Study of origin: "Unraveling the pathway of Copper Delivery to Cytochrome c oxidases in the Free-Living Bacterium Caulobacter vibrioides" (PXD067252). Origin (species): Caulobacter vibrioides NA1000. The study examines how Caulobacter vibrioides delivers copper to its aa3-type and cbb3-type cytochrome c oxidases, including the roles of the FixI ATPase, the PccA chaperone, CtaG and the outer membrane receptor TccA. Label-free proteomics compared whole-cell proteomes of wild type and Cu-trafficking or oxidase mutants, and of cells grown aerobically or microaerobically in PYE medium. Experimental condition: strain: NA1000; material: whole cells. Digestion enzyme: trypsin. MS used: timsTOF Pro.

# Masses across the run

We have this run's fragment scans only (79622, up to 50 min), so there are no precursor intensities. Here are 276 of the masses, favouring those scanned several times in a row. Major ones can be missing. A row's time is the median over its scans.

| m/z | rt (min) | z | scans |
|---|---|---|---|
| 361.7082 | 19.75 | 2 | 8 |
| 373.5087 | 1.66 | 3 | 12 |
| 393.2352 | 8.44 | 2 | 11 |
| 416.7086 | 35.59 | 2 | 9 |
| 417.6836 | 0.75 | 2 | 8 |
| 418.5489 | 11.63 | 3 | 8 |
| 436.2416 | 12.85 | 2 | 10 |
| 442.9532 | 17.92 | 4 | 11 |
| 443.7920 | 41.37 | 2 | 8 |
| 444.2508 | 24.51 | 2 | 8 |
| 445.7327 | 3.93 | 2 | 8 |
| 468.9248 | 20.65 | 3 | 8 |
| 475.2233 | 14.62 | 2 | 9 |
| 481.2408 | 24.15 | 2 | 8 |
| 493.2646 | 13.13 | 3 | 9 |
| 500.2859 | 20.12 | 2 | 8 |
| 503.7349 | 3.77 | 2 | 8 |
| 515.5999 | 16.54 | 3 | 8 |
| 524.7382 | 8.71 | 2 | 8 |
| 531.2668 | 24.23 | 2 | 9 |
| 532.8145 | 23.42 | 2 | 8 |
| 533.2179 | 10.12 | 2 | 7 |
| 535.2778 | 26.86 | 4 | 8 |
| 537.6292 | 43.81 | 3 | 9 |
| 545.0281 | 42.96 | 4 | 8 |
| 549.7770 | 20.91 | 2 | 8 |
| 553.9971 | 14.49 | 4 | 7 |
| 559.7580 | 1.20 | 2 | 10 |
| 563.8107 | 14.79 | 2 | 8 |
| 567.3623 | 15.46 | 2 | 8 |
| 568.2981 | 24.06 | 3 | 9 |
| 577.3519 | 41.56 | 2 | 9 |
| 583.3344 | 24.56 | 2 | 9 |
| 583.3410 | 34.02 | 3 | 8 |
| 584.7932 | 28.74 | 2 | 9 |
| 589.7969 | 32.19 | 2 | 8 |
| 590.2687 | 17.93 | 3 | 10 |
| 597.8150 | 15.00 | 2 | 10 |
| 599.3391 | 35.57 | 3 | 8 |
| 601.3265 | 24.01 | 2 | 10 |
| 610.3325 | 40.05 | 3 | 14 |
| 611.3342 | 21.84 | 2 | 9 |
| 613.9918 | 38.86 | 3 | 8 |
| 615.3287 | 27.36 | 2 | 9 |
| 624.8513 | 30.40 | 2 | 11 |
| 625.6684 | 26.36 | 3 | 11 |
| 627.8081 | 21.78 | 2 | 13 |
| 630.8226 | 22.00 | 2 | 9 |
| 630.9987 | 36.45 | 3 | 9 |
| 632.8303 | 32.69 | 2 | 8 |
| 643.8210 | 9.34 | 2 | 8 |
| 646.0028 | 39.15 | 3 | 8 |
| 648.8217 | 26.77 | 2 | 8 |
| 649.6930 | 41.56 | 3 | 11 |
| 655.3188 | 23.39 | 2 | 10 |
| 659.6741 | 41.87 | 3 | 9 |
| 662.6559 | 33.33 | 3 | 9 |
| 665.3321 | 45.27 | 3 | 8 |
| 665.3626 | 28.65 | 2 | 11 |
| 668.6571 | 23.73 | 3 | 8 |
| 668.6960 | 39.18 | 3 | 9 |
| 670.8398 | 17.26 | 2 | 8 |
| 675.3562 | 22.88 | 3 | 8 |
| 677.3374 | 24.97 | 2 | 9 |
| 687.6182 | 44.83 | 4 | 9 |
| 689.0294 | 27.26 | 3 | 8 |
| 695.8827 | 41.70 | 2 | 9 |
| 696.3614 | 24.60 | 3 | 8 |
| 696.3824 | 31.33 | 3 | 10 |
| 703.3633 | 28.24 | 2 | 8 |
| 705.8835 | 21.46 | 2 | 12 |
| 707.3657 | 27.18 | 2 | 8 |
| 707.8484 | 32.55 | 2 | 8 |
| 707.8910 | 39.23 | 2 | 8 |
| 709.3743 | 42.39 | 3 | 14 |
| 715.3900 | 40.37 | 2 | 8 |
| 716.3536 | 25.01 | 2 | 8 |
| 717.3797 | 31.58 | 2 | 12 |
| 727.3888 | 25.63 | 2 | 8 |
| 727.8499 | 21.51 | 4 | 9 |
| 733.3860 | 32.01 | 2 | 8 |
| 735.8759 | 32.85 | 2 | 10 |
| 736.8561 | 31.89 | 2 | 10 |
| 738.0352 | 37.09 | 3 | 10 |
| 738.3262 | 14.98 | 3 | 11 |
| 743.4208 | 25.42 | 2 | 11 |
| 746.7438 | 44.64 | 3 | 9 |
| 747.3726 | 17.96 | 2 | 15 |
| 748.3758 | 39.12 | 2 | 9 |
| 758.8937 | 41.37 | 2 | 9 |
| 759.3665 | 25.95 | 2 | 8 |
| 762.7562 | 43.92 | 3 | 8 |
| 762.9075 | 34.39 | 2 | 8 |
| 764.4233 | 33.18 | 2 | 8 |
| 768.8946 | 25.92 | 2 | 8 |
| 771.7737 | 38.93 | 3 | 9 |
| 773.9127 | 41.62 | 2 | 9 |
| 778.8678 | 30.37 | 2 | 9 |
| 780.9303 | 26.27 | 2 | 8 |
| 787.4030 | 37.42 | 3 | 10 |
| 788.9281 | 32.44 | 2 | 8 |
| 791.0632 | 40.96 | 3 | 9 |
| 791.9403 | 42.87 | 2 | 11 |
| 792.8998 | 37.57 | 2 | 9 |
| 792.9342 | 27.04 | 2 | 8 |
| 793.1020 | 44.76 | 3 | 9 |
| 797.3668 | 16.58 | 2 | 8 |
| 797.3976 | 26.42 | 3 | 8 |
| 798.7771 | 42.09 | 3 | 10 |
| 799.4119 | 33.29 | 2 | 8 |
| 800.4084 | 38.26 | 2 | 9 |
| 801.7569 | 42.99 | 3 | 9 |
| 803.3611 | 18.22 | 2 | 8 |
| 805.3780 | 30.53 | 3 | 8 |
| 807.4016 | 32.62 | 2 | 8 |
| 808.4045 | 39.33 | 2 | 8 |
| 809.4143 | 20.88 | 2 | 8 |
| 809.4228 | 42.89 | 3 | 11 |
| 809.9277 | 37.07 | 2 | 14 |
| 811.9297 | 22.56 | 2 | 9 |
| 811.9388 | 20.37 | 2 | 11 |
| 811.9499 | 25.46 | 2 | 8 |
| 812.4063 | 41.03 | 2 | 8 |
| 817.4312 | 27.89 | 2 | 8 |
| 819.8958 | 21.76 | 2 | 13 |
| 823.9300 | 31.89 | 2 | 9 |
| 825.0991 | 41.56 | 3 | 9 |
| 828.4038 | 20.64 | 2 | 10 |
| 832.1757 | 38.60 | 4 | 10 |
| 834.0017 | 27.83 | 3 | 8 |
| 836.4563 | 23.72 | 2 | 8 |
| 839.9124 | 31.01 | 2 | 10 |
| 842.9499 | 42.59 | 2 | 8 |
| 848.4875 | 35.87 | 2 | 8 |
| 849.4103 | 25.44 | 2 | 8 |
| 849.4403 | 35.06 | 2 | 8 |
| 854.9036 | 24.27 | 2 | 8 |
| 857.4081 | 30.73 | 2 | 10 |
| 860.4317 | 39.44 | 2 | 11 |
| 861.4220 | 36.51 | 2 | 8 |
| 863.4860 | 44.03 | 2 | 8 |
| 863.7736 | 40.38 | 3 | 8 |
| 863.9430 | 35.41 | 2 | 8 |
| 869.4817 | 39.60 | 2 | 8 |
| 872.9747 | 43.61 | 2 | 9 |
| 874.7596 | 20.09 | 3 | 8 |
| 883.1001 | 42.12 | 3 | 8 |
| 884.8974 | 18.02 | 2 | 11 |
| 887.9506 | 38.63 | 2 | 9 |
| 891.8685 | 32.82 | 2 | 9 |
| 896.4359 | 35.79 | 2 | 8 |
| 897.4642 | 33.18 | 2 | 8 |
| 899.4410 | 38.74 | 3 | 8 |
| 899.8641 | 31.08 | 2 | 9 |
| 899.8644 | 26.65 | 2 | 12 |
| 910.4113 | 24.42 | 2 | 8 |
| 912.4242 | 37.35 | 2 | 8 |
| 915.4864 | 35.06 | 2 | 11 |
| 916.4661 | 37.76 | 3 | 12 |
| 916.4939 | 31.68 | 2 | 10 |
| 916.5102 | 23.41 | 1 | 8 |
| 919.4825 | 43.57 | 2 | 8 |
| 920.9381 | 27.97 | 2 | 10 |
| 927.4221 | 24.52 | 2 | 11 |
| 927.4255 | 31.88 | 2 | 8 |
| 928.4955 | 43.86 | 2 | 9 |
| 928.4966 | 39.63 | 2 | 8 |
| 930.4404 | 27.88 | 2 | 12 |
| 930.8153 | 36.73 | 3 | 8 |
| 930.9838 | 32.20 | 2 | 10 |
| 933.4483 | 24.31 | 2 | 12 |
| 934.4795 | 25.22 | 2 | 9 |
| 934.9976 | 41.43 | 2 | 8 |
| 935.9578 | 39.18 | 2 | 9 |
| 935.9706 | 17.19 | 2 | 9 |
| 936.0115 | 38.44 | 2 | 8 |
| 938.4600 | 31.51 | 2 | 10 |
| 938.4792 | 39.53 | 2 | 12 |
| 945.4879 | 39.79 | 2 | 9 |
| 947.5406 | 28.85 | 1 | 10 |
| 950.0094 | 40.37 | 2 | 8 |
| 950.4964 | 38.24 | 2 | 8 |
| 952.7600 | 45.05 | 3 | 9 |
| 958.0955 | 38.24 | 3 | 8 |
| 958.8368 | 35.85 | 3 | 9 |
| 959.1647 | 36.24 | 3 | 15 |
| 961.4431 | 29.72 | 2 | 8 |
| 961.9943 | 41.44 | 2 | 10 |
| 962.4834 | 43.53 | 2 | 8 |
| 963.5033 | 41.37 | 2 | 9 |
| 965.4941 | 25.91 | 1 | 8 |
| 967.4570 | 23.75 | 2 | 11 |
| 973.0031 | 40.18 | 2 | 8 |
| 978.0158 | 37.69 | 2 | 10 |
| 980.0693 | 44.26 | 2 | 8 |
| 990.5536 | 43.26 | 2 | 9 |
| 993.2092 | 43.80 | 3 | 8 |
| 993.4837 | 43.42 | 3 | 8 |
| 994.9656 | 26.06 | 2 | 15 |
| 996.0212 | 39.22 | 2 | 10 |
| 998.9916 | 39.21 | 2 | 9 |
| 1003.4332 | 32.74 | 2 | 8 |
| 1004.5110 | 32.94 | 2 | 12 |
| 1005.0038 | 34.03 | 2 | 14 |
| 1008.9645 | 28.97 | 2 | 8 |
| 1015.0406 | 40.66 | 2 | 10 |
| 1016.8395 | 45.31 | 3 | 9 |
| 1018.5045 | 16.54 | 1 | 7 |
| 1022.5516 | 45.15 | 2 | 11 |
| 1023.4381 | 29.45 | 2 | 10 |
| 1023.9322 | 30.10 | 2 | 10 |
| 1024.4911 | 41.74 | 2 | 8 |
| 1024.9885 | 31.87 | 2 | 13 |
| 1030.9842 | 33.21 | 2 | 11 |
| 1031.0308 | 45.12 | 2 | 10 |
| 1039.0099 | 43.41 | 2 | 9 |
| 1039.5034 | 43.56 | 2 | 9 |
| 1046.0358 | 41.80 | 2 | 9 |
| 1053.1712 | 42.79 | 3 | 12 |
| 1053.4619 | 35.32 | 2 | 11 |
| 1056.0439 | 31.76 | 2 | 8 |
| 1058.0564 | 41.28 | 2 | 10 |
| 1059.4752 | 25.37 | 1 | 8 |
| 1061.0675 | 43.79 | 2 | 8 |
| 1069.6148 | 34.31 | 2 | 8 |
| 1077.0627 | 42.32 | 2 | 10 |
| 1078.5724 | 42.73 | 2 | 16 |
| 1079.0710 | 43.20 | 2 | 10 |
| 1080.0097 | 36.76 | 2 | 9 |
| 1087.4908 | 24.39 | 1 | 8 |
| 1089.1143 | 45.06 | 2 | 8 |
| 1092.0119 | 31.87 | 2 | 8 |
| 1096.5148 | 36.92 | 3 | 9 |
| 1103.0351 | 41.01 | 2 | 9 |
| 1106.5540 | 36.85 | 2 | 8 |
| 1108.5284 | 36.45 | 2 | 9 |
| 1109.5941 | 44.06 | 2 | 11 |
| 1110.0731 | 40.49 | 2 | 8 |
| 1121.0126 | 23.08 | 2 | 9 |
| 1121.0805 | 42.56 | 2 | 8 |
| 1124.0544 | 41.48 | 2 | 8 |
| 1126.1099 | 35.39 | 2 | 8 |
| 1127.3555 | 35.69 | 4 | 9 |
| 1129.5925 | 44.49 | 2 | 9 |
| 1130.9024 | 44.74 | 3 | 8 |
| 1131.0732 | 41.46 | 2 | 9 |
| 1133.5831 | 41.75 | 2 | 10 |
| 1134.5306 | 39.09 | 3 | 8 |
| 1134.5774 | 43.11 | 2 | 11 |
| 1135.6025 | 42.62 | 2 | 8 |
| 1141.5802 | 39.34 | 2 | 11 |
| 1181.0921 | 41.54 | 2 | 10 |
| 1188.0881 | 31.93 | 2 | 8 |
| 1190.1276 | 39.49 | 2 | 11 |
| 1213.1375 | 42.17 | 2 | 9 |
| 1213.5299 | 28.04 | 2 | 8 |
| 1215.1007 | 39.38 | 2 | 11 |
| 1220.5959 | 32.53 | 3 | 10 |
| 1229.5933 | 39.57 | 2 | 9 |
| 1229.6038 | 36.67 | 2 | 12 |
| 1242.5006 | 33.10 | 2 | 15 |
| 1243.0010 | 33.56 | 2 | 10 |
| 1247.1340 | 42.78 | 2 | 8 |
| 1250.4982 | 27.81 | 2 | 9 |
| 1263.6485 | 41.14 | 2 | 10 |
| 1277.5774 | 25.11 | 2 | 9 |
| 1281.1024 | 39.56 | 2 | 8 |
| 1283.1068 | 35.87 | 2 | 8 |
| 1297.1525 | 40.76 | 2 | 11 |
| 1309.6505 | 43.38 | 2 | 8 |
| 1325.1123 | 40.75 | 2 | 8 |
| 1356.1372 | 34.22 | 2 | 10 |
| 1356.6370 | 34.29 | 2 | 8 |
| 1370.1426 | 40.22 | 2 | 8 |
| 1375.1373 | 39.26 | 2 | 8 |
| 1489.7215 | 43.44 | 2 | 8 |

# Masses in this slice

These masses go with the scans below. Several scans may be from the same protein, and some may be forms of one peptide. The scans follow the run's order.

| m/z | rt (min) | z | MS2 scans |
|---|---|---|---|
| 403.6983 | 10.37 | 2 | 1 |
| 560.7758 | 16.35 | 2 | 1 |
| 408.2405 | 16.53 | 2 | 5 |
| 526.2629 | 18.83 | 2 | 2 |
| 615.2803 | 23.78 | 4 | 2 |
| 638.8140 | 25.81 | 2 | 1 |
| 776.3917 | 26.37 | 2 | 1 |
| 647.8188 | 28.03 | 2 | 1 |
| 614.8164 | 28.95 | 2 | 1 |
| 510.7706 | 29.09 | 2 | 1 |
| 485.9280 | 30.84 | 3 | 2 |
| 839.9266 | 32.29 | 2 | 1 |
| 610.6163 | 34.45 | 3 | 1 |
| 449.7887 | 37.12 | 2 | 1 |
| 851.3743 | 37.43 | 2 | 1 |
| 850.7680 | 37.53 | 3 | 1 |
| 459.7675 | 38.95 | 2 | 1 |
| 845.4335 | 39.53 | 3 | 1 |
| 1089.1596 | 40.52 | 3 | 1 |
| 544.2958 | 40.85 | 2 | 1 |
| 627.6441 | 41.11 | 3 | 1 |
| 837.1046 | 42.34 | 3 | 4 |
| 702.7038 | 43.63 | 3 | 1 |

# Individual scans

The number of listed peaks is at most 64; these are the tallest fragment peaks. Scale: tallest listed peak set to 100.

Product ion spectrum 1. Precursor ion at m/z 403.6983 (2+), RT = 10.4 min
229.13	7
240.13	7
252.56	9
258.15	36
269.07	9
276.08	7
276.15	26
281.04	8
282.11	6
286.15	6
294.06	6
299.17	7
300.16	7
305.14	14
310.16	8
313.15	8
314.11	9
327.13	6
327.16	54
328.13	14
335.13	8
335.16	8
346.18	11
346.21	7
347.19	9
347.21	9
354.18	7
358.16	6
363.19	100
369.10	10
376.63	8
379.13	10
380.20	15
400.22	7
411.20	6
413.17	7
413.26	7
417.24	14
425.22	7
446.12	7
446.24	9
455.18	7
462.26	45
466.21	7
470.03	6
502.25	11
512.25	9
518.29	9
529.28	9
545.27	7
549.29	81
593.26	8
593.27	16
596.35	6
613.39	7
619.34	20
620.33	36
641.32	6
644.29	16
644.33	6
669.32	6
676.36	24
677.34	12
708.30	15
Top hit: EGASVSEK
Confidence in the match: 99%
From: Lysozyme (spmX, A0A0H3C9Y4)
Marked peaks:
y2: 276.15
y3: 363.19
y4: 462.26
y5: 549.29
y6: 620.33
y7: 677.34
y2-H2O: 258.15
b4-H2O: 327.13

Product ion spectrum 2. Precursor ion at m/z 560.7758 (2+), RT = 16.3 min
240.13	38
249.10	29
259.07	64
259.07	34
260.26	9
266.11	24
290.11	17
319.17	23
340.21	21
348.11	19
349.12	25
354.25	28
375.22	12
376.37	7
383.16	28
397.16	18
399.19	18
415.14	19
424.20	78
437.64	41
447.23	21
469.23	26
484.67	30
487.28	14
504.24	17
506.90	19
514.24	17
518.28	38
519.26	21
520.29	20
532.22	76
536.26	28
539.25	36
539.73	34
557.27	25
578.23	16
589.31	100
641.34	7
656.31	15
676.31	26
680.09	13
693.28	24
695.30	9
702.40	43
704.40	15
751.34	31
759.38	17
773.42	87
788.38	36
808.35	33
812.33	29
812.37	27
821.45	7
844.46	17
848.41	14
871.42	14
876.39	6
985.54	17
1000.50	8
Top hit: EM[Oxidation]AALAAQSGR
Confidence in the match: 99%
From: 3-hydroxyisobutyrate dehydrogenase (CCNA_01645, A0A0H3C9X7)
Marked peaks:
y3: 319.17
y4: 447.23
y6: 589.31
y7: 702.40
y8: 773.42
y9: 844.46
b2-H2O: 259.07
b5-H2O: 514.24
b7-H2O: 656.31
internal-M[Oxidation]AA: 290.11

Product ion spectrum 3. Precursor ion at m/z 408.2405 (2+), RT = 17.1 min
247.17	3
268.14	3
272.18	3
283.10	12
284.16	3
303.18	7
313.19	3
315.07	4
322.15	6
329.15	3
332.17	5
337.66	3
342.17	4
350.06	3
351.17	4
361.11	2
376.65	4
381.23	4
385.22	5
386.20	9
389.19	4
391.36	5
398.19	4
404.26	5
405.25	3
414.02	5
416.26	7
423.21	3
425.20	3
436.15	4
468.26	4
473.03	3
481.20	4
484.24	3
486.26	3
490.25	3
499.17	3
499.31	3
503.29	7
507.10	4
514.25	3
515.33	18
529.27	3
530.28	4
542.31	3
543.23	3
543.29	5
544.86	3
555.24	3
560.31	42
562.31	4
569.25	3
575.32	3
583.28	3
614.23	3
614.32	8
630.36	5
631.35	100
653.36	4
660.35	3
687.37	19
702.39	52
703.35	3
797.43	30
Top hit: LAAGSQIR
Confidence in the match: 99%
From: Pseudouridine synthase (CCNA_02059, A0A0H3C9P6)
Marked peaks:
y3: 416.26
y4: 503.29
y5: 560.31
y6: 631.35
y7: 702.39
b4: 313.19
y4-NH3: 486.26
y5-H2O: 542.31
y5-NH3: 543.29
y6-NH3: 614.32
internal-GSQI: 386.20

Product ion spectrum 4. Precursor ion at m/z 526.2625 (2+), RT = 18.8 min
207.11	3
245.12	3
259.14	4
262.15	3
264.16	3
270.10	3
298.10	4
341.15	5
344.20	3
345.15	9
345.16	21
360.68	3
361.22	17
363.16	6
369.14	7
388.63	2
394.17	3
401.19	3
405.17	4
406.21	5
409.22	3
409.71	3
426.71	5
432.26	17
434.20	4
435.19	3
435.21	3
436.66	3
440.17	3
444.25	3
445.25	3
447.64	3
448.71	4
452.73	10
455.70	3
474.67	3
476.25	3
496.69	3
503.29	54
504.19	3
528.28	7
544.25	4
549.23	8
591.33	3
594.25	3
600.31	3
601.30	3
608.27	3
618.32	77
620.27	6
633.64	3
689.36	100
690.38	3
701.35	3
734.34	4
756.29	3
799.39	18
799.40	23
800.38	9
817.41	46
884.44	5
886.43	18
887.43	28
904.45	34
Top hit: FSQADAAVSR
Confidence in the match: 99%
From: histidine kinase (CCNA_02587, A0A0H3CAX2)
Marked peaks:
y2: 262.15
y3: 361.22
y4: 432.26
y5: 503.29
y6: 618.32
y7: 689.36
y8: 817.41
y9: 904.45
y9^2: 452.73
b3: 363.16
b4: 434.20
b5: 549.23
b6: 620.27
y2-NH3: 245.12
y3-NH3: 344.20
y6-H2O: 600.31
y6-NH3: 601.30
y8-H2O: 799.40
y8-NH3: 800.38
y9-H2O: 886.43
y9-NH3: 887.43
b3-H2O: 345.16
a2: 207.11
a4: 406.21

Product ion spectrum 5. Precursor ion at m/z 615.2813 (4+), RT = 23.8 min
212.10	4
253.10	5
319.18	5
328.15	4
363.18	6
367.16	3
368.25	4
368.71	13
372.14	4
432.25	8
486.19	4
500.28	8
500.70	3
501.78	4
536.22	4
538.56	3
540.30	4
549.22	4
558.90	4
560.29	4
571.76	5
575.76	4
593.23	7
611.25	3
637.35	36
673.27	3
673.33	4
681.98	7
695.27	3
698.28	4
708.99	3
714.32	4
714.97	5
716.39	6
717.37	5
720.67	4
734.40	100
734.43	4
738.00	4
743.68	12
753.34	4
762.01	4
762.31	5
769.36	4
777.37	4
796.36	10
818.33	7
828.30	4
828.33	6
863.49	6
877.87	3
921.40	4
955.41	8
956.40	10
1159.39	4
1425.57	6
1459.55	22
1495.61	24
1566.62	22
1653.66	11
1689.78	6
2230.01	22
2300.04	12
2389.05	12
Top hit: ASAADTHDHAHDDDHKPPFFAR
Confidence in the match: 90%
From: Cytochrome c oxidase subunit 1 (coxA, A0A0H3CDH9)
Marked peaks:
y4: 540.30
y5: 637.35
y5^2: 319.18
y6: 734.40
y8^2: 500.28
y14: 1689.78
y19^3: 743.68
y20: 2300.04
y21^3: 796.36
b14: 1459.55
b21^3: 762.01
y6-NH3: 717.37
b3-H2O: 212.10
internal-HD: 253.10
internal-PPFFA: 560.29

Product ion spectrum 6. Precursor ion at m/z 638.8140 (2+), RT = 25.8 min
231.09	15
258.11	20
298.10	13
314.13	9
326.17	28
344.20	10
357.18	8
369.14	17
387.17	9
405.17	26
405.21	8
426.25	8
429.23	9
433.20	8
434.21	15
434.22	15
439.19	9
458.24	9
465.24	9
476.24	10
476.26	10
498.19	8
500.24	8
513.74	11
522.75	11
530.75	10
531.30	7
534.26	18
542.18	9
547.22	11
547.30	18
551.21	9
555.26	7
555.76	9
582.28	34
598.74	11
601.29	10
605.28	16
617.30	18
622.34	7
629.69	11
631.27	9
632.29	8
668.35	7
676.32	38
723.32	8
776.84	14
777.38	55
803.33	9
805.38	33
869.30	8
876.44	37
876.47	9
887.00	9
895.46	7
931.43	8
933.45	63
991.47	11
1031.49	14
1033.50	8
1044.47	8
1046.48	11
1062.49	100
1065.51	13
Top hit: ITEGAEEIQMR
Confidence in the match: 99%
From: Acyl-CoA dehydrogenase (CCNA_03567, A0A0H3CCJ4)
Marked peaks:
y3: 434.22
y4: 547.30
y6: 805.38
y7: 876.44
y8: 933.45
y9: 1062.49
y10^2: 582.28
b6: 601.29
y9-H2O: 1044.47
y9-H2O^2: 522.75
b3-H2O: 326.17
internal-EEIQ: 500.24

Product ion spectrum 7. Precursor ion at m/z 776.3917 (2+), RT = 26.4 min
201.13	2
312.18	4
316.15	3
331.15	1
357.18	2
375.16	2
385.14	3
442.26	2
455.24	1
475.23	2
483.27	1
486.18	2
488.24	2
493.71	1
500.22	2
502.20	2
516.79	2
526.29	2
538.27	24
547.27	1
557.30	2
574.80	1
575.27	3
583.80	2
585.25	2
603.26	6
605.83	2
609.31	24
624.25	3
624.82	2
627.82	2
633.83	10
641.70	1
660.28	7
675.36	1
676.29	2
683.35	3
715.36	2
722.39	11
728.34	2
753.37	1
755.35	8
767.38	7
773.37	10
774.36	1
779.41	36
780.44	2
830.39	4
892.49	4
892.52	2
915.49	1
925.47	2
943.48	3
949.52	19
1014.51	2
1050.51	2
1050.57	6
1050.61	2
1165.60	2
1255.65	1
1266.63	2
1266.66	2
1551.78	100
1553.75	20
Top hit: GEVTDTGIGIAPEHR
Confidence in the match: 99%
From: histidine kinase (CCNA_02587, A0A0H3CAX2)
Marked peaks:
y2: 312.18
y4: 538.27
y5: 609.31
y6: 722.39
y7: 779.41
y8: 892.49
y9: 949.52
y10: 1050.57
y11: 1165.60
y12: 1266.63
y12^2: 633.83
y13^2: 683.35
b6: 603.26
b7: 660.28
b8: 773.37
b9: 830.39
b10: 943.48
b11: 1014.51
y10-H2O^2: 516.79
y11-NH3^2: 574.80
y12-H2O^2: 624.82
b6-H2O: 585.25
b8-H2O: 755.35
b10-H2O: 925.47
a6: 575.27
prec-H2O^2: 767.38
prec: 1551.78

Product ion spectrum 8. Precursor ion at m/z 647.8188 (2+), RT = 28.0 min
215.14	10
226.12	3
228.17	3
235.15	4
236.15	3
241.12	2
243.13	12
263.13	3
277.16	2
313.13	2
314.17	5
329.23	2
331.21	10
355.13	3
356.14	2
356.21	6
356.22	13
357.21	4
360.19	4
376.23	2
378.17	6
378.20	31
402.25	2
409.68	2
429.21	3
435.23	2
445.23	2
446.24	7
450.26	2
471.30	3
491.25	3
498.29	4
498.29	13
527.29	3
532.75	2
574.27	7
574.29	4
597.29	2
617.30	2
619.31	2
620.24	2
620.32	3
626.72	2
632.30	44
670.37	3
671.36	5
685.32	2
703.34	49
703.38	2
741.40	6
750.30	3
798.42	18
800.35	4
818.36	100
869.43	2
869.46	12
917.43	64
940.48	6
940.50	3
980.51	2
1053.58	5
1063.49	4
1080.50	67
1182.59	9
Top hit: TLYVDAGEDGVR
Confidence in the match: 99%
From: Pseudouridine synthase (CCNA_02059, A0A0H3C9P6)
Marked peaks:
y3: 331.21
y4: 446.24
y6: 632.30
y7: 703.34
y8: 818.36
y8^2: 409.68
y9: 917.43
y10: 1080.50
y11^2: 597.29
b2: 215.14
b3: 378.20
y4-NH3: 429.21
y7-H2O: 685.32
b3-H2O: 360.19
b5-H2O: 574.29
internal-LY: 277.16
internal-YVD: 378.17
internal-LYVD: 491.25
Likely co-fragmented peptide: IELAAGAGNPGAVR (2+, m/z 648.36): b2 243.13, b3 356.22, y4 402.25, b5 498.29, y7 670.37, y8 741.40, y9 798.42, y10 869.46, y11 940.50, y12 1053.58

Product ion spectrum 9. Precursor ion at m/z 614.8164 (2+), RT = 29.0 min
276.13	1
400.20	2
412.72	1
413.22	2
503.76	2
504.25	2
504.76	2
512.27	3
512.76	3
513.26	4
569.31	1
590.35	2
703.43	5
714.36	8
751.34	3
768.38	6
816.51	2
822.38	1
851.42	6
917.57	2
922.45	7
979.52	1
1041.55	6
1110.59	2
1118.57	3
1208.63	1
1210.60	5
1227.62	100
Top hit: none found
Part of the spectrum fits: TIRPMDHATILESVKK (3+, m/z 613.68): y5 590.35, y6 703.43, b6 714.36, b7 851.42, y8 917.57, b8 922.45

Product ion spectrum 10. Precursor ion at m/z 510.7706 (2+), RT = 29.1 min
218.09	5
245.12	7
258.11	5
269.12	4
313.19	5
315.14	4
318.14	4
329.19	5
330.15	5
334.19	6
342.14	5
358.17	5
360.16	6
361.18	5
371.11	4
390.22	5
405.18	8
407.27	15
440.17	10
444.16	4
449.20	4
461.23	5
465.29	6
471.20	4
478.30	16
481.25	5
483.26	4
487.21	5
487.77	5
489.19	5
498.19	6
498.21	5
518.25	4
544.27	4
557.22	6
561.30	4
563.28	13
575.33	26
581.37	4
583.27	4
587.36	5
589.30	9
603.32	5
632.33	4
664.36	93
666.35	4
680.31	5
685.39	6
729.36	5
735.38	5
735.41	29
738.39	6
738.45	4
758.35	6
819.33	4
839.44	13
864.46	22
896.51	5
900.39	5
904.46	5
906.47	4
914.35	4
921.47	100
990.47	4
Top hit: VGEAGEAFLK
Confidence in the match: 99%
From: Proton/sodium-glutamate symport protein (CCNA_01161, A0A0H3C8S5)
Marked peaks:
y3: 407.27
y4: 478.30
y6: 664.36
y7: 735.41
y8: 864.46
y9: 921.47
y9^2: 461.23
y9-NH3: 904.46

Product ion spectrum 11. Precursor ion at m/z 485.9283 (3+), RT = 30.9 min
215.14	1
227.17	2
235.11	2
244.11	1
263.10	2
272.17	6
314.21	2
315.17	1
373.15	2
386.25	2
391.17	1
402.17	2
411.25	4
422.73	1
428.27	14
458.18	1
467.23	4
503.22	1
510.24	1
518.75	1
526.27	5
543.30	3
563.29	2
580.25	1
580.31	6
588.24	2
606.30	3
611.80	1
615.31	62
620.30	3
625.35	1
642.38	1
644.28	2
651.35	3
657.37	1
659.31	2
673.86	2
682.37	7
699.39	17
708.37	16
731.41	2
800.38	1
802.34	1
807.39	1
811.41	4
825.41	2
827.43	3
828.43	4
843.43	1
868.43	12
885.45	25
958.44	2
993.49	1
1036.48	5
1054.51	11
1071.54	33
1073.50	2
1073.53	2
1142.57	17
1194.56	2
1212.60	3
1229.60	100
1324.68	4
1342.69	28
Top hit: LLSAWGEGVDRPR
Confidence in the match: 99%
From: Pseudouridine synthase (CCNA_02059, A0A0H3C9P6)
Marked peaks:
y2: 272.17
y3: 428.27
y4: 543.30
y6: 699.39
y7: 828.43
y8: 885.45
y9: 1071.54
y10: 1142.57
y11: 1229.60
y11^2: 615.31
y12: 1342.69
b2: 227.17
b3: 314.21
y3-NH3: 411.25
y4-NH3: 526.27
y5-NH3: 625.35
y6-NH3: 682.37
y7-NH3: 811.41
y8-NH3: 868.43
y9-NH3: 1054.51
y11-H2O^2: 606.30
y12-H2O: 1324.68
internal-WG: 244.11
internal-WGE: 373.15

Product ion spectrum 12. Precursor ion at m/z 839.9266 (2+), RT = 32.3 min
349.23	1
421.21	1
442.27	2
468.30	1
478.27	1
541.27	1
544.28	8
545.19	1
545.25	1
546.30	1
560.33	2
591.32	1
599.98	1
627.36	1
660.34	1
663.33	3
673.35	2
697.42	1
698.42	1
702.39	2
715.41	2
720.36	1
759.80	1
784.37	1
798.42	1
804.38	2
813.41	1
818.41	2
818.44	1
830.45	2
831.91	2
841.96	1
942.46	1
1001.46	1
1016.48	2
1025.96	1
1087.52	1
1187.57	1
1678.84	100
Top hit: TLYVDAGEDGVRLDR
Confidence in the match: 90%
From: Pseudouridine synthase (CCNA_02059, A0A0H3C9P6)
Marked peaks:
y6: 715.41
y7: 830.45
y10^2: 544.28
b6: 663.33
b7: 720.36
y6-H2O: 697.42
y7-NH3: 813.41
y8-NH3: 942.46
prec: 1678.84

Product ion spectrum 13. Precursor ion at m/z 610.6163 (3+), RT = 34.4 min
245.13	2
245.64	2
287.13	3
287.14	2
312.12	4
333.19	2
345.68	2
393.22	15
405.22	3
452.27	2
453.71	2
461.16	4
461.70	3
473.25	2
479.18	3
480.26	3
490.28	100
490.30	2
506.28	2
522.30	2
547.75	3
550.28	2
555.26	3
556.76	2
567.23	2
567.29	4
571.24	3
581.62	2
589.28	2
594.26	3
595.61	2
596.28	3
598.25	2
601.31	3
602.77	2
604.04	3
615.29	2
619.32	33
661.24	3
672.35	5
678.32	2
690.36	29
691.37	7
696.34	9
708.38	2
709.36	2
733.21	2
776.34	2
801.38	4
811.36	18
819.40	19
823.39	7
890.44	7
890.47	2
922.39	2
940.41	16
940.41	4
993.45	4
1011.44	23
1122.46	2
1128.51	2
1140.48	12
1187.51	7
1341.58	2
Top hit: KFGFSEDEAEAEPFAR
Confidence in the match: 99%
From: Pseudouridine synthase (CCNA_02059, A0A0H3C9P6)
Marked peaks:
y3: 393.22
y4: 490.28
y4^2: 245.64
y5: 619.32
y6: 690.36
y6^2: 345.68
y7: 819.40
y8: 890.44
b3: 333.19
b4: 480.26
b5: 567.29
b6: 696.34
b7: 811.36
b8: 940.41
b9: 1011.44
b10: 1140.48
y4-NH3: 473.25
y5-H2O: 601.31
y6-H2O: 672.35
y7-H2O: 801.38
b6-H2O: 678.32
b8-H2O: 922.39
b8-H2O^2: 461.70
b9-H2O: 993.45
b10-H2O: 1122.46
a4: 452.27
internal-PF: 245.13
internal-FSED: 479.18

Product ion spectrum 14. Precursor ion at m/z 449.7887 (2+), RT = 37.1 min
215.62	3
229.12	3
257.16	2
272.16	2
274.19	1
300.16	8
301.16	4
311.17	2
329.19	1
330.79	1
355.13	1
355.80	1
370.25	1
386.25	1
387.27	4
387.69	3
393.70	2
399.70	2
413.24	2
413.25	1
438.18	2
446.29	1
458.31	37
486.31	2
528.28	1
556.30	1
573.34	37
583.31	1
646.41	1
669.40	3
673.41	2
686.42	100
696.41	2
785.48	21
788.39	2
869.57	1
Top hit: IVIDALVR
Confidence in the match: 99%
From: Lysozyme (spmX, A0A0H3C9Y4)
Marked peaks:
y2: 274.19
y3: 387.27
y4: 458.31
y5: 573.34
y6: 686.42
y7: 785.48
y2-NH3: 257.16
y3-NH3: 370.25
y5-NH3: 556.30
y6-NH3: 669.40
internal-ID: 229.12
internal-IDA: 300.16
internal-IDAL: 413.24

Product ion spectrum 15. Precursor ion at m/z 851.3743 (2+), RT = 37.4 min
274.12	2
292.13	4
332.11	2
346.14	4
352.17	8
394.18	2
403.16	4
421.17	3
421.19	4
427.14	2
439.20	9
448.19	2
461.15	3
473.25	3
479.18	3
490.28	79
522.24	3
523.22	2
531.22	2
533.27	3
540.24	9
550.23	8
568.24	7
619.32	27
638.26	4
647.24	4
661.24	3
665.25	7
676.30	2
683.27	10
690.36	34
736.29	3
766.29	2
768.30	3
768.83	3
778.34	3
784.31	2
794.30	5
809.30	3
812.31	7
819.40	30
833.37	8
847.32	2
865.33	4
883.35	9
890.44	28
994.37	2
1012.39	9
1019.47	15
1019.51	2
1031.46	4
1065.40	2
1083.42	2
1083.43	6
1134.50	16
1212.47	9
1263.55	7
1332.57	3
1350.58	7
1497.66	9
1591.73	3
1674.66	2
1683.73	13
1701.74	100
Against scan 13, this peptide measures about 128.09 Da lighter. The peaks in common include that scan's y4, y5, y6, y7 and y8. Moved by the same mass: that scan's b4 to 352.17 (b3 here), b5 to 439.20 (b4 here), b6 to 568.24 (b5 here), b7 to 683.27 (b6 here), b8 to 812.31 (b7 here).
Top hit: FGFSEDEAEAEPFAR
Confidence in the match: 99%
From: Pseudouridine synthase (CCNA_02059, A0A0H3C9P6)
Marked peaks:
y4: 490.28
y5: 619.32
y6: 690.36
y7: 819.40
y8: 890.44
y9: 1019.47
y10: 1134.50
y11: 1263.55
y12: 1350.58
y13: 1497.66
b3: 352.17
b4: 439.20
b5: 568.24
b6: 683.27
b7: 812.31
b8: 883.35
b9: 1012.39
b10: 1083.43
b11: 1212.47
y4-NH3: 473.25
y12-H2O: 1332.57
y14-H2O^2: 768.83
b4-H2O: 421.19
b5-H2O: 550.23
b6-H2O: 665.25
b7-H2O: 794.30
b8-H2O: 865.33
b9-H2O: 994.37
a5: 540.24
a7: 784.31
prec: 1701.74
internal-SED: 332.11
internal-GFSE: 421.17
internal-SEDE: 461.15
internal-FSED: 479.18

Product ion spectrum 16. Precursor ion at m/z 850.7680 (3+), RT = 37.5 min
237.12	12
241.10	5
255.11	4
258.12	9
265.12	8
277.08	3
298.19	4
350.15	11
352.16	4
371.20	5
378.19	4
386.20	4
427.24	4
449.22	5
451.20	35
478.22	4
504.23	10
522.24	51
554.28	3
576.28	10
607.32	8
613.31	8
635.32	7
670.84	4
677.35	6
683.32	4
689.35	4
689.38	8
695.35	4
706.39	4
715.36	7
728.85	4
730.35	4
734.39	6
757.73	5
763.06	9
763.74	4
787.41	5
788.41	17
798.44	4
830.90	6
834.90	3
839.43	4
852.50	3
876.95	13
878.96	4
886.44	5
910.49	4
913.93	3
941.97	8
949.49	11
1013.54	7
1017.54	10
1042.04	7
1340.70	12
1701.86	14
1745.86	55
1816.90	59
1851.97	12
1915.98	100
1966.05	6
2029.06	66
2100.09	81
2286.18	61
Top hit: TYWAIVAGNPHPTEGVM[Oxidation]ELHLAK
Confidence in the match: 90%
From: Pseudouridine synthase (CCNA_02059, A0A0H3C9P6)
Marked peaks:
y9: 1013.54
y12: 1340.70
y12^2: 670.84
y16: 1745.86
y17: 1816.90
y18: 1915.98
y19: 2029.06
y20: 2100.09
y21: 2286.18
b2: 265.12
b3: 451.20
b4: 522.24
b5: 635.32
b6: 734.39
y11-H2O^2: 613.31
y18-CH4SO: 1851.97
y18-H2O^2: 949.49
y20-NH3^2: 1042.04
b4-H2O: 504.23
b7-H2O: 787.41
a2: 237.12
a5: 607.32
a6: 706.39
internal-WA: 258.12
internal-M[Oxidation]E: 277.08
internal-YW: 350.15

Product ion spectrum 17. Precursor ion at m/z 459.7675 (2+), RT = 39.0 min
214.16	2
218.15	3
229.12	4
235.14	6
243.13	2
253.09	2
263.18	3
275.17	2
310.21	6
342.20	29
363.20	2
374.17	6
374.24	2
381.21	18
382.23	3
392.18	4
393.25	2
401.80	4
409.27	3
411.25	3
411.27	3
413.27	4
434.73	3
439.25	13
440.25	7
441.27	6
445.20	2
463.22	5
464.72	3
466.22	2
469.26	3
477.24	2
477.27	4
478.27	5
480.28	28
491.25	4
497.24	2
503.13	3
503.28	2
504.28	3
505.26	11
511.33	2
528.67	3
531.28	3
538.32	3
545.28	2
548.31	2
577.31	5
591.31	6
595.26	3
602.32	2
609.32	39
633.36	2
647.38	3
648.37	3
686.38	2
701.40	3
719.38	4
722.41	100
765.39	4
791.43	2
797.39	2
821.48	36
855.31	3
Top hit: PVIEVYAK
Confidence in the match: 99%
From: 3-hydroxyisobutyrate dehydrogenase (CCNA_01645, A0A0H3C9X7)
Marked peaks:
y2: 218.15
y3: 381.21
y4: 480.28
y5: 609.32
y6: 722.41
y7: 821.48
b3: 310.21
b4: 439.25
b5: 538.32
y3-H2O: 363.20
y5-H2O: 591.31
internal-EV: 229.12
internal-IE: 243.13
internal-VIE: 342.20
internal-VIEV: 441.27
internal-EVYA: 463.22
internal-IEVY: 505.26

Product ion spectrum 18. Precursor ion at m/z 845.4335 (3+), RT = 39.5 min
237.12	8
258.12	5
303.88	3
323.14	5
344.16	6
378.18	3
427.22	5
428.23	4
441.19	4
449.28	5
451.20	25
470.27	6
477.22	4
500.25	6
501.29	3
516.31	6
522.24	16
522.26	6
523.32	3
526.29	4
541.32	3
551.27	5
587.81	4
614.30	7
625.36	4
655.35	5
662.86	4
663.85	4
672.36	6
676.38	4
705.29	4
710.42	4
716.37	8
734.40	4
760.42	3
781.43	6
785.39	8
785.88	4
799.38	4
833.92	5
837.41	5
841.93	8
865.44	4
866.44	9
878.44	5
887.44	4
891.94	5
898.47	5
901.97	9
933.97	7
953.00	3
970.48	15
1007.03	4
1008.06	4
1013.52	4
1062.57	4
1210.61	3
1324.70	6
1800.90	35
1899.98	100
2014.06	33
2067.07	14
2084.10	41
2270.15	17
Relative to scan 16, the neutral mass is about 16.00 Da lighter. Recurring here: that scan's b3, b4 and b6. Shifted by that mass: scan 16's y12 to 1324.70, y17 to 1800.90, y18 to 1899.98, y20 to 2084.10, y21 to 2270.15.
Top hit: TYWAIVAGNPHPTEGVMELHLAK
Confidence in the match: 90%
From: Pseudouridine synthase (CCNA_02059, A0A0H3C9P6)
Marked peaks:
y6: 710.42
y12: 1324.70
y12^2: 662.86
y16^2: 865.44
y17: 1800.90
y18: 1899.98
y19^2: 1007.03
y20: 2084.10
y21: 2270.15
b3: 451.20
b4: 522.24
b6: 734.40
b11: 1210.61
y17-H2O^2: 891.94
y20-NH3: 2067.07
b6-H2O: 716.37
a2: 237.12
internal-WA: 258.12

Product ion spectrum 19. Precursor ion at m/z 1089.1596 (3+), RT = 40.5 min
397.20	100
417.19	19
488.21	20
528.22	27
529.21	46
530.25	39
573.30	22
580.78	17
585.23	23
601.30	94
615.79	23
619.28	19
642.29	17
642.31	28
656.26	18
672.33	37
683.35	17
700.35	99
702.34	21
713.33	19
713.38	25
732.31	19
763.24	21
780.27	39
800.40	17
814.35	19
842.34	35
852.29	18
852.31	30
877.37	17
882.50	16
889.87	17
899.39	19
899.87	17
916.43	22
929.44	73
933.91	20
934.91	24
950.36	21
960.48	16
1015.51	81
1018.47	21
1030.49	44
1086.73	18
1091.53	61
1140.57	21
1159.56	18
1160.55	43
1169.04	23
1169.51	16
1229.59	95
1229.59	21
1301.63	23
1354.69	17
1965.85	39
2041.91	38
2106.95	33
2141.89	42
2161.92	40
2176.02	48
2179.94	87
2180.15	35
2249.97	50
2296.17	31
Top hit: unknown
Part of the spectrum fits: AIPC[Carbamidomethyl]AQAGFVGGGC[Carbamidomethyl]TMTDAVAAQTEQAGFYSK (3+, m/z 1088.83): y5 601.30, y6 672.33, y7 800.40, y8 929.44, b10 1015.51, y9 1030.49, y11 1229.59, b22 2106.95, y22 2249.97

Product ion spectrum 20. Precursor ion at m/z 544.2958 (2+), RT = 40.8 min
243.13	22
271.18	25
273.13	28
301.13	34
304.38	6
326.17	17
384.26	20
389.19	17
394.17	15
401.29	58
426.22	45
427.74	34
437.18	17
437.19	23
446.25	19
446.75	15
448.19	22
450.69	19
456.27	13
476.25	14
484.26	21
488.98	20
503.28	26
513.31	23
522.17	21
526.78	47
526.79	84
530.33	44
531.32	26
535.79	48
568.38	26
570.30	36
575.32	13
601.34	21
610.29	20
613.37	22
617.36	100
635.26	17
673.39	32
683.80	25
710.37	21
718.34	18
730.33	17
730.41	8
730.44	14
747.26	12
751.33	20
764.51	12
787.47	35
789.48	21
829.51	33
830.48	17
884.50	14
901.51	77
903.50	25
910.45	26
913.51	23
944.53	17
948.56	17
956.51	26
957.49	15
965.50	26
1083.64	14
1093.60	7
Top hit: WNGLSELLR
Confidence in the match: 99%
From: Transporter, major facilitator superfamily (CCNA_01548, A0A0H3C8D4)
Marked peaks:
y3: 401.29
y4: 530.33
y5: 617.36
y6: 730.44
y7: 787.47
y8: 901.51
b2: 301.13
y2-NH3: 271.18
y3-NH3: 384.26
y4-NH3: 513.31
y8-NH3: 884.50
a2: 273.13
prec-NH3^2: 535.79

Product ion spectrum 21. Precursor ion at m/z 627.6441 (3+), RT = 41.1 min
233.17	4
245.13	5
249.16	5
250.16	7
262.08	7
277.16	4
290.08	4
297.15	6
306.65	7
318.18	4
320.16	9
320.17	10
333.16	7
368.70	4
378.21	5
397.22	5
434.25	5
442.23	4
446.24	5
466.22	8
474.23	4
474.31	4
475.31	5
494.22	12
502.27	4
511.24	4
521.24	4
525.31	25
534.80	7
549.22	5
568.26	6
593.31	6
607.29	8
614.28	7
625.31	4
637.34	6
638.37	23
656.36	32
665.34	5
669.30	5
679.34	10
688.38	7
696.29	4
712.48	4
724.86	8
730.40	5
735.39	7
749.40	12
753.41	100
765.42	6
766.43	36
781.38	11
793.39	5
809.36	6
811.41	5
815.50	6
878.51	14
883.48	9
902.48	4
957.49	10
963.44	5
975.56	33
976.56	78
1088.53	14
Top hit: TAFIGM[Oxidation]GVMGFPMAGHLK
Confidence in the match: 90%
From: 3-hydroxyisobutyrate dehydrogenase (CCNA_01645, A0A0H3C9X7)
Marked peaks:
y5: 525.31
y6: 656.36
y7: 753.41
y9: 957.49
y10: 1088.53
y14^2: 724.86
y15^2: 781.38
b3: 320.16
b8: 793.39
y6-NH3^2: 320.17
y8-NH3^2: 442.23
b10-H2O: 963.44
internal-FIG: 318.18
internal-PMAGH: 494.22
internal-PMAGHL: 607.29

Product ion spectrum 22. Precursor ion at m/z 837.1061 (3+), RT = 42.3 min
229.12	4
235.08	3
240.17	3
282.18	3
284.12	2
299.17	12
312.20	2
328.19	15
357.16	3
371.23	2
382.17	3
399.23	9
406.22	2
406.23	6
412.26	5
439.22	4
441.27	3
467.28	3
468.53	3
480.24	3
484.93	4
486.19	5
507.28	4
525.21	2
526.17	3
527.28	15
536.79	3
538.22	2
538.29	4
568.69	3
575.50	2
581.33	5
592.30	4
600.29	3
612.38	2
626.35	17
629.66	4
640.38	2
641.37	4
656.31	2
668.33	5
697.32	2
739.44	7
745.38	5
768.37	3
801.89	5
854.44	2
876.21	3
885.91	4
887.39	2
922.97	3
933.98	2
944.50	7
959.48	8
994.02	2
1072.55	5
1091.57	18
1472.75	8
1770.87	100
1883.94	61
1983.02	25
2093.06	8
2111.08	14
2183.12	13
Top hit: DLVAQVLPAMGEGGVIVDHTTTSAK
Confidence in the match: 99%
From: 3-hydroxyisobutyrate dehydrogenase (CCNA_01645, A0A0H3C9X7)
Marked peaks:
y4: 406.23
y5: 507.28
y7: 745.38
y9: 959.48
y9^2: 480.24
y10: 1072.55
y10^2: 536.79
y16^2: 801.89
y18: 1770.87
y19: 1883.94
y20: 1983.02
y21: 2111.08
y22^2: 1091.57
b2: 229.12
b3: 328.19
b4: 399.23
b5: 527.28
b6: 626.35
b7: 739.44
y19-NH3^2: 933.98
y21-H2O: 2093.06
internal-LPA: 282.18
internal-VAQ: 299.17
internal-PAMG: 357.16
internal-LVAQ: 412.26

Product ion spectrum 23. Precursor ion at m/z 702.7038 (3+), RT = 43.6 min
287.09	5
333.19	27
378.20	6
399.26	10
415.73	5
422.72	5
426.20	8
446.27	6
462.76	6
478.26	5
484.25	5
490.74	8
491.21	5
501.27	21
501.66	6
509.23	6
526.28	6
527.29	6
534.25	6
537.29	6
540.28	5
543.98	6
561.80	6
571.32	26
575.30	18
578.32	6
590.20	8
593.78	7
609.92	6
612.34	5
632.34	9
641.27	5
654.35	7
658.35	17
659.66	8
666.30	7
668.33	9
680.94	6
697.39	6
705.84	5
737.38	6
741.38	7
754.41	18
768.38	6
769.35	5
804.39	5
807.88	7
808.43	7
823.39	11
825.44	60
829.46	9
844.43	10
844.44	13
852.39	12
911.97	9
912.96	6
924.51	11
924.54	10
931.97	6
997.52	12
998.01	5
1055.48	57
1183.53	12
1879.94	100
Top hit: LLGDNLTDHVALWSPLGER
Confidence in the match: 90%
From: histidine kinase (CCNA_02587, A0A0H3CAX2)
Marked peaks:
y5: 571.32
y6: 658.35
y7: 844.43
y7^2: 422.72
y16^2: 911.97
y17: 1879.94
b11^2: 575.30
b14^2: 768.38
y17-NH3^2: 931.97
internal-LWSP: 484.25
Likely co-fragmented peptide: KSDGLPVGAVQGFC[Carbamidomethyl]NMLWK (3+, m/z 703.02): y2 333.19, y3 446.27, b5 501.27, b8 754.41, b10 924.51, y8 1055.48

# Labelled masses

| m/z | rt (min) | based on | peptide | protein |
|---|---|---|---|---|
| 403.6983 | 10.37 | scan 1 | EGASVSEK | spmX |
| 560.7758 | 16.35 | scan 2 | EM[Oxidation]AALAAQSGR | 3-hydroxyisobutyrate dehydrogenase (A0A0H3C9X7) |
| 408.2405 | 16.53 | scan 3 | LAAGSQIR | Pseudouridine synthase (A0A0H3C9P6) |
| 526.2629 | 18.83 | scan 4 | FSQADAAVSR | histidine kinase (A0A0H3CAX2) |
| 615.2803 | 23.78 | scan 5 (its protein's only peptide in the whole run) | ASAADTHDHAHDDDHKPPFFAR | coxA (rests on one peptide) |
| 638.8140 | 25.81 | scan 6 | ITEGAEEIQMR | Acyl-CoA dehydrogenase (A0A0H3CCJ4) |
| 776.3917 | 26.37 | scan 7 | GEVTDTGIGIAPEHR | histidine kinase (A0A0H3CAX2) |
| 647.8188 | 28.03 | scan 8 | TLYVDAGEDGVR | Pseudouridine synthase (A0A0H3C9P6) |
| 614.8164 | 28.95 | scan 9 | unlabelled | - |
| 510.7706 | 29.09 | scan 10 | VGEAGEAFLK | Proton/sodium-glutamate symport protein (A0A0H3C8S5) |
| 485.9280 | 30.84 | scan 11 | LLSAWGEGVDRPR | Pseudouridine synthase (A0A0H3C9P6) |
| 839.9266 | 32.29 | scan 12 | TLYVDAGEDGVRLDR | Pseudouridine synthase (A0A0H3C9P6) |
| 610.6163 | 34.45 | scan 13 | KFGFSEDEAEAEPFAR | Pseudouridine synthase (A0A0H3C9P6) |
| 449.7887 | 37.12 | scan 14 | IVIDALVR | spmX |
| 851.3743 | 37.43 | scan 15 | FGFSEDEAEAEPFAR | Pseudouridine synthase (A0A0H3C9P6) |
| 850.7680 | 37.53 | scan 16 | TYWAIVAGNPHPTEGVM[Oxidation]ELHLAK | Pseudouridine synthase (A0A0H3C9P6) |
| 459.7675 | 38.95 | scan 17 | PVIEVYAK | 3-hydroxyisobutyrate dehydrogenase (A0A0H3C9X7) |
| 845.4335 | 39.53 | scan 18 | TYWAIVAGNPHPTEGVMELHLAK | Pseudouridine synthase (A0A0H3C9P6) |
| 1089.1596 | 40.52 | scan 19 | unlabelled | - |
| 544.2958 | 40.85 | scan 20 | WNGLSELLR | Transporter, major facilitator superfamily (A0A0H3C8D4) |
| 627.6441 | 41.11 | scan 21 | TAFIGM[Oxidation]GVMGFPMAGHLK | 3-hydroxyisobutyrate dehydrogenase (A0A0H3C9X7) |
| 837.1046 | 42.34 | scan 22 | DLVAQVLPAMGEGGVIVDHTTTSAK | 3-hydroxyisobutyrate dehydrogenase (A0A0H3C9X7) |
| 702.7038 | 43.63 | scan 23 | LLGDNLTDHVALWSPLGER | histidine kinase (A0A0H3CAX2) |

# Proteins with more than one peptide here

- Scans 1 and 14: 2 peptides of Lysozyme (spmX, A0A0H3C9Y4). These scans cover residues 45-52 and 131-138 of its 431 residues.
- Scans 2, 17, 21 and 22: 4 peptides of 3-hydroxyisobutyrate dehydrogenase (CCNA_01645, A0A0H3C9X7). These scans cover residues 3-20, 73-97, 101-111 and 146-153 of its 286 residues.
- Scans 3, 8, 11, 12, 13, 15, 16 and 18: 7 peptides of Pseudouridine synthase (CCNA_02059, A0A0H3C9P6). These scans cover residues 8-22, 58-65, 124-136, 173-195 and 310-325 of its 331 residues.
- Scans 4, 7 and 23: 3 peptides of histidine kinase (CCNA_02587, A0A0H3CAX2). These scans cover residues 106-124, 387-401 and 408-417 of its 605 residues.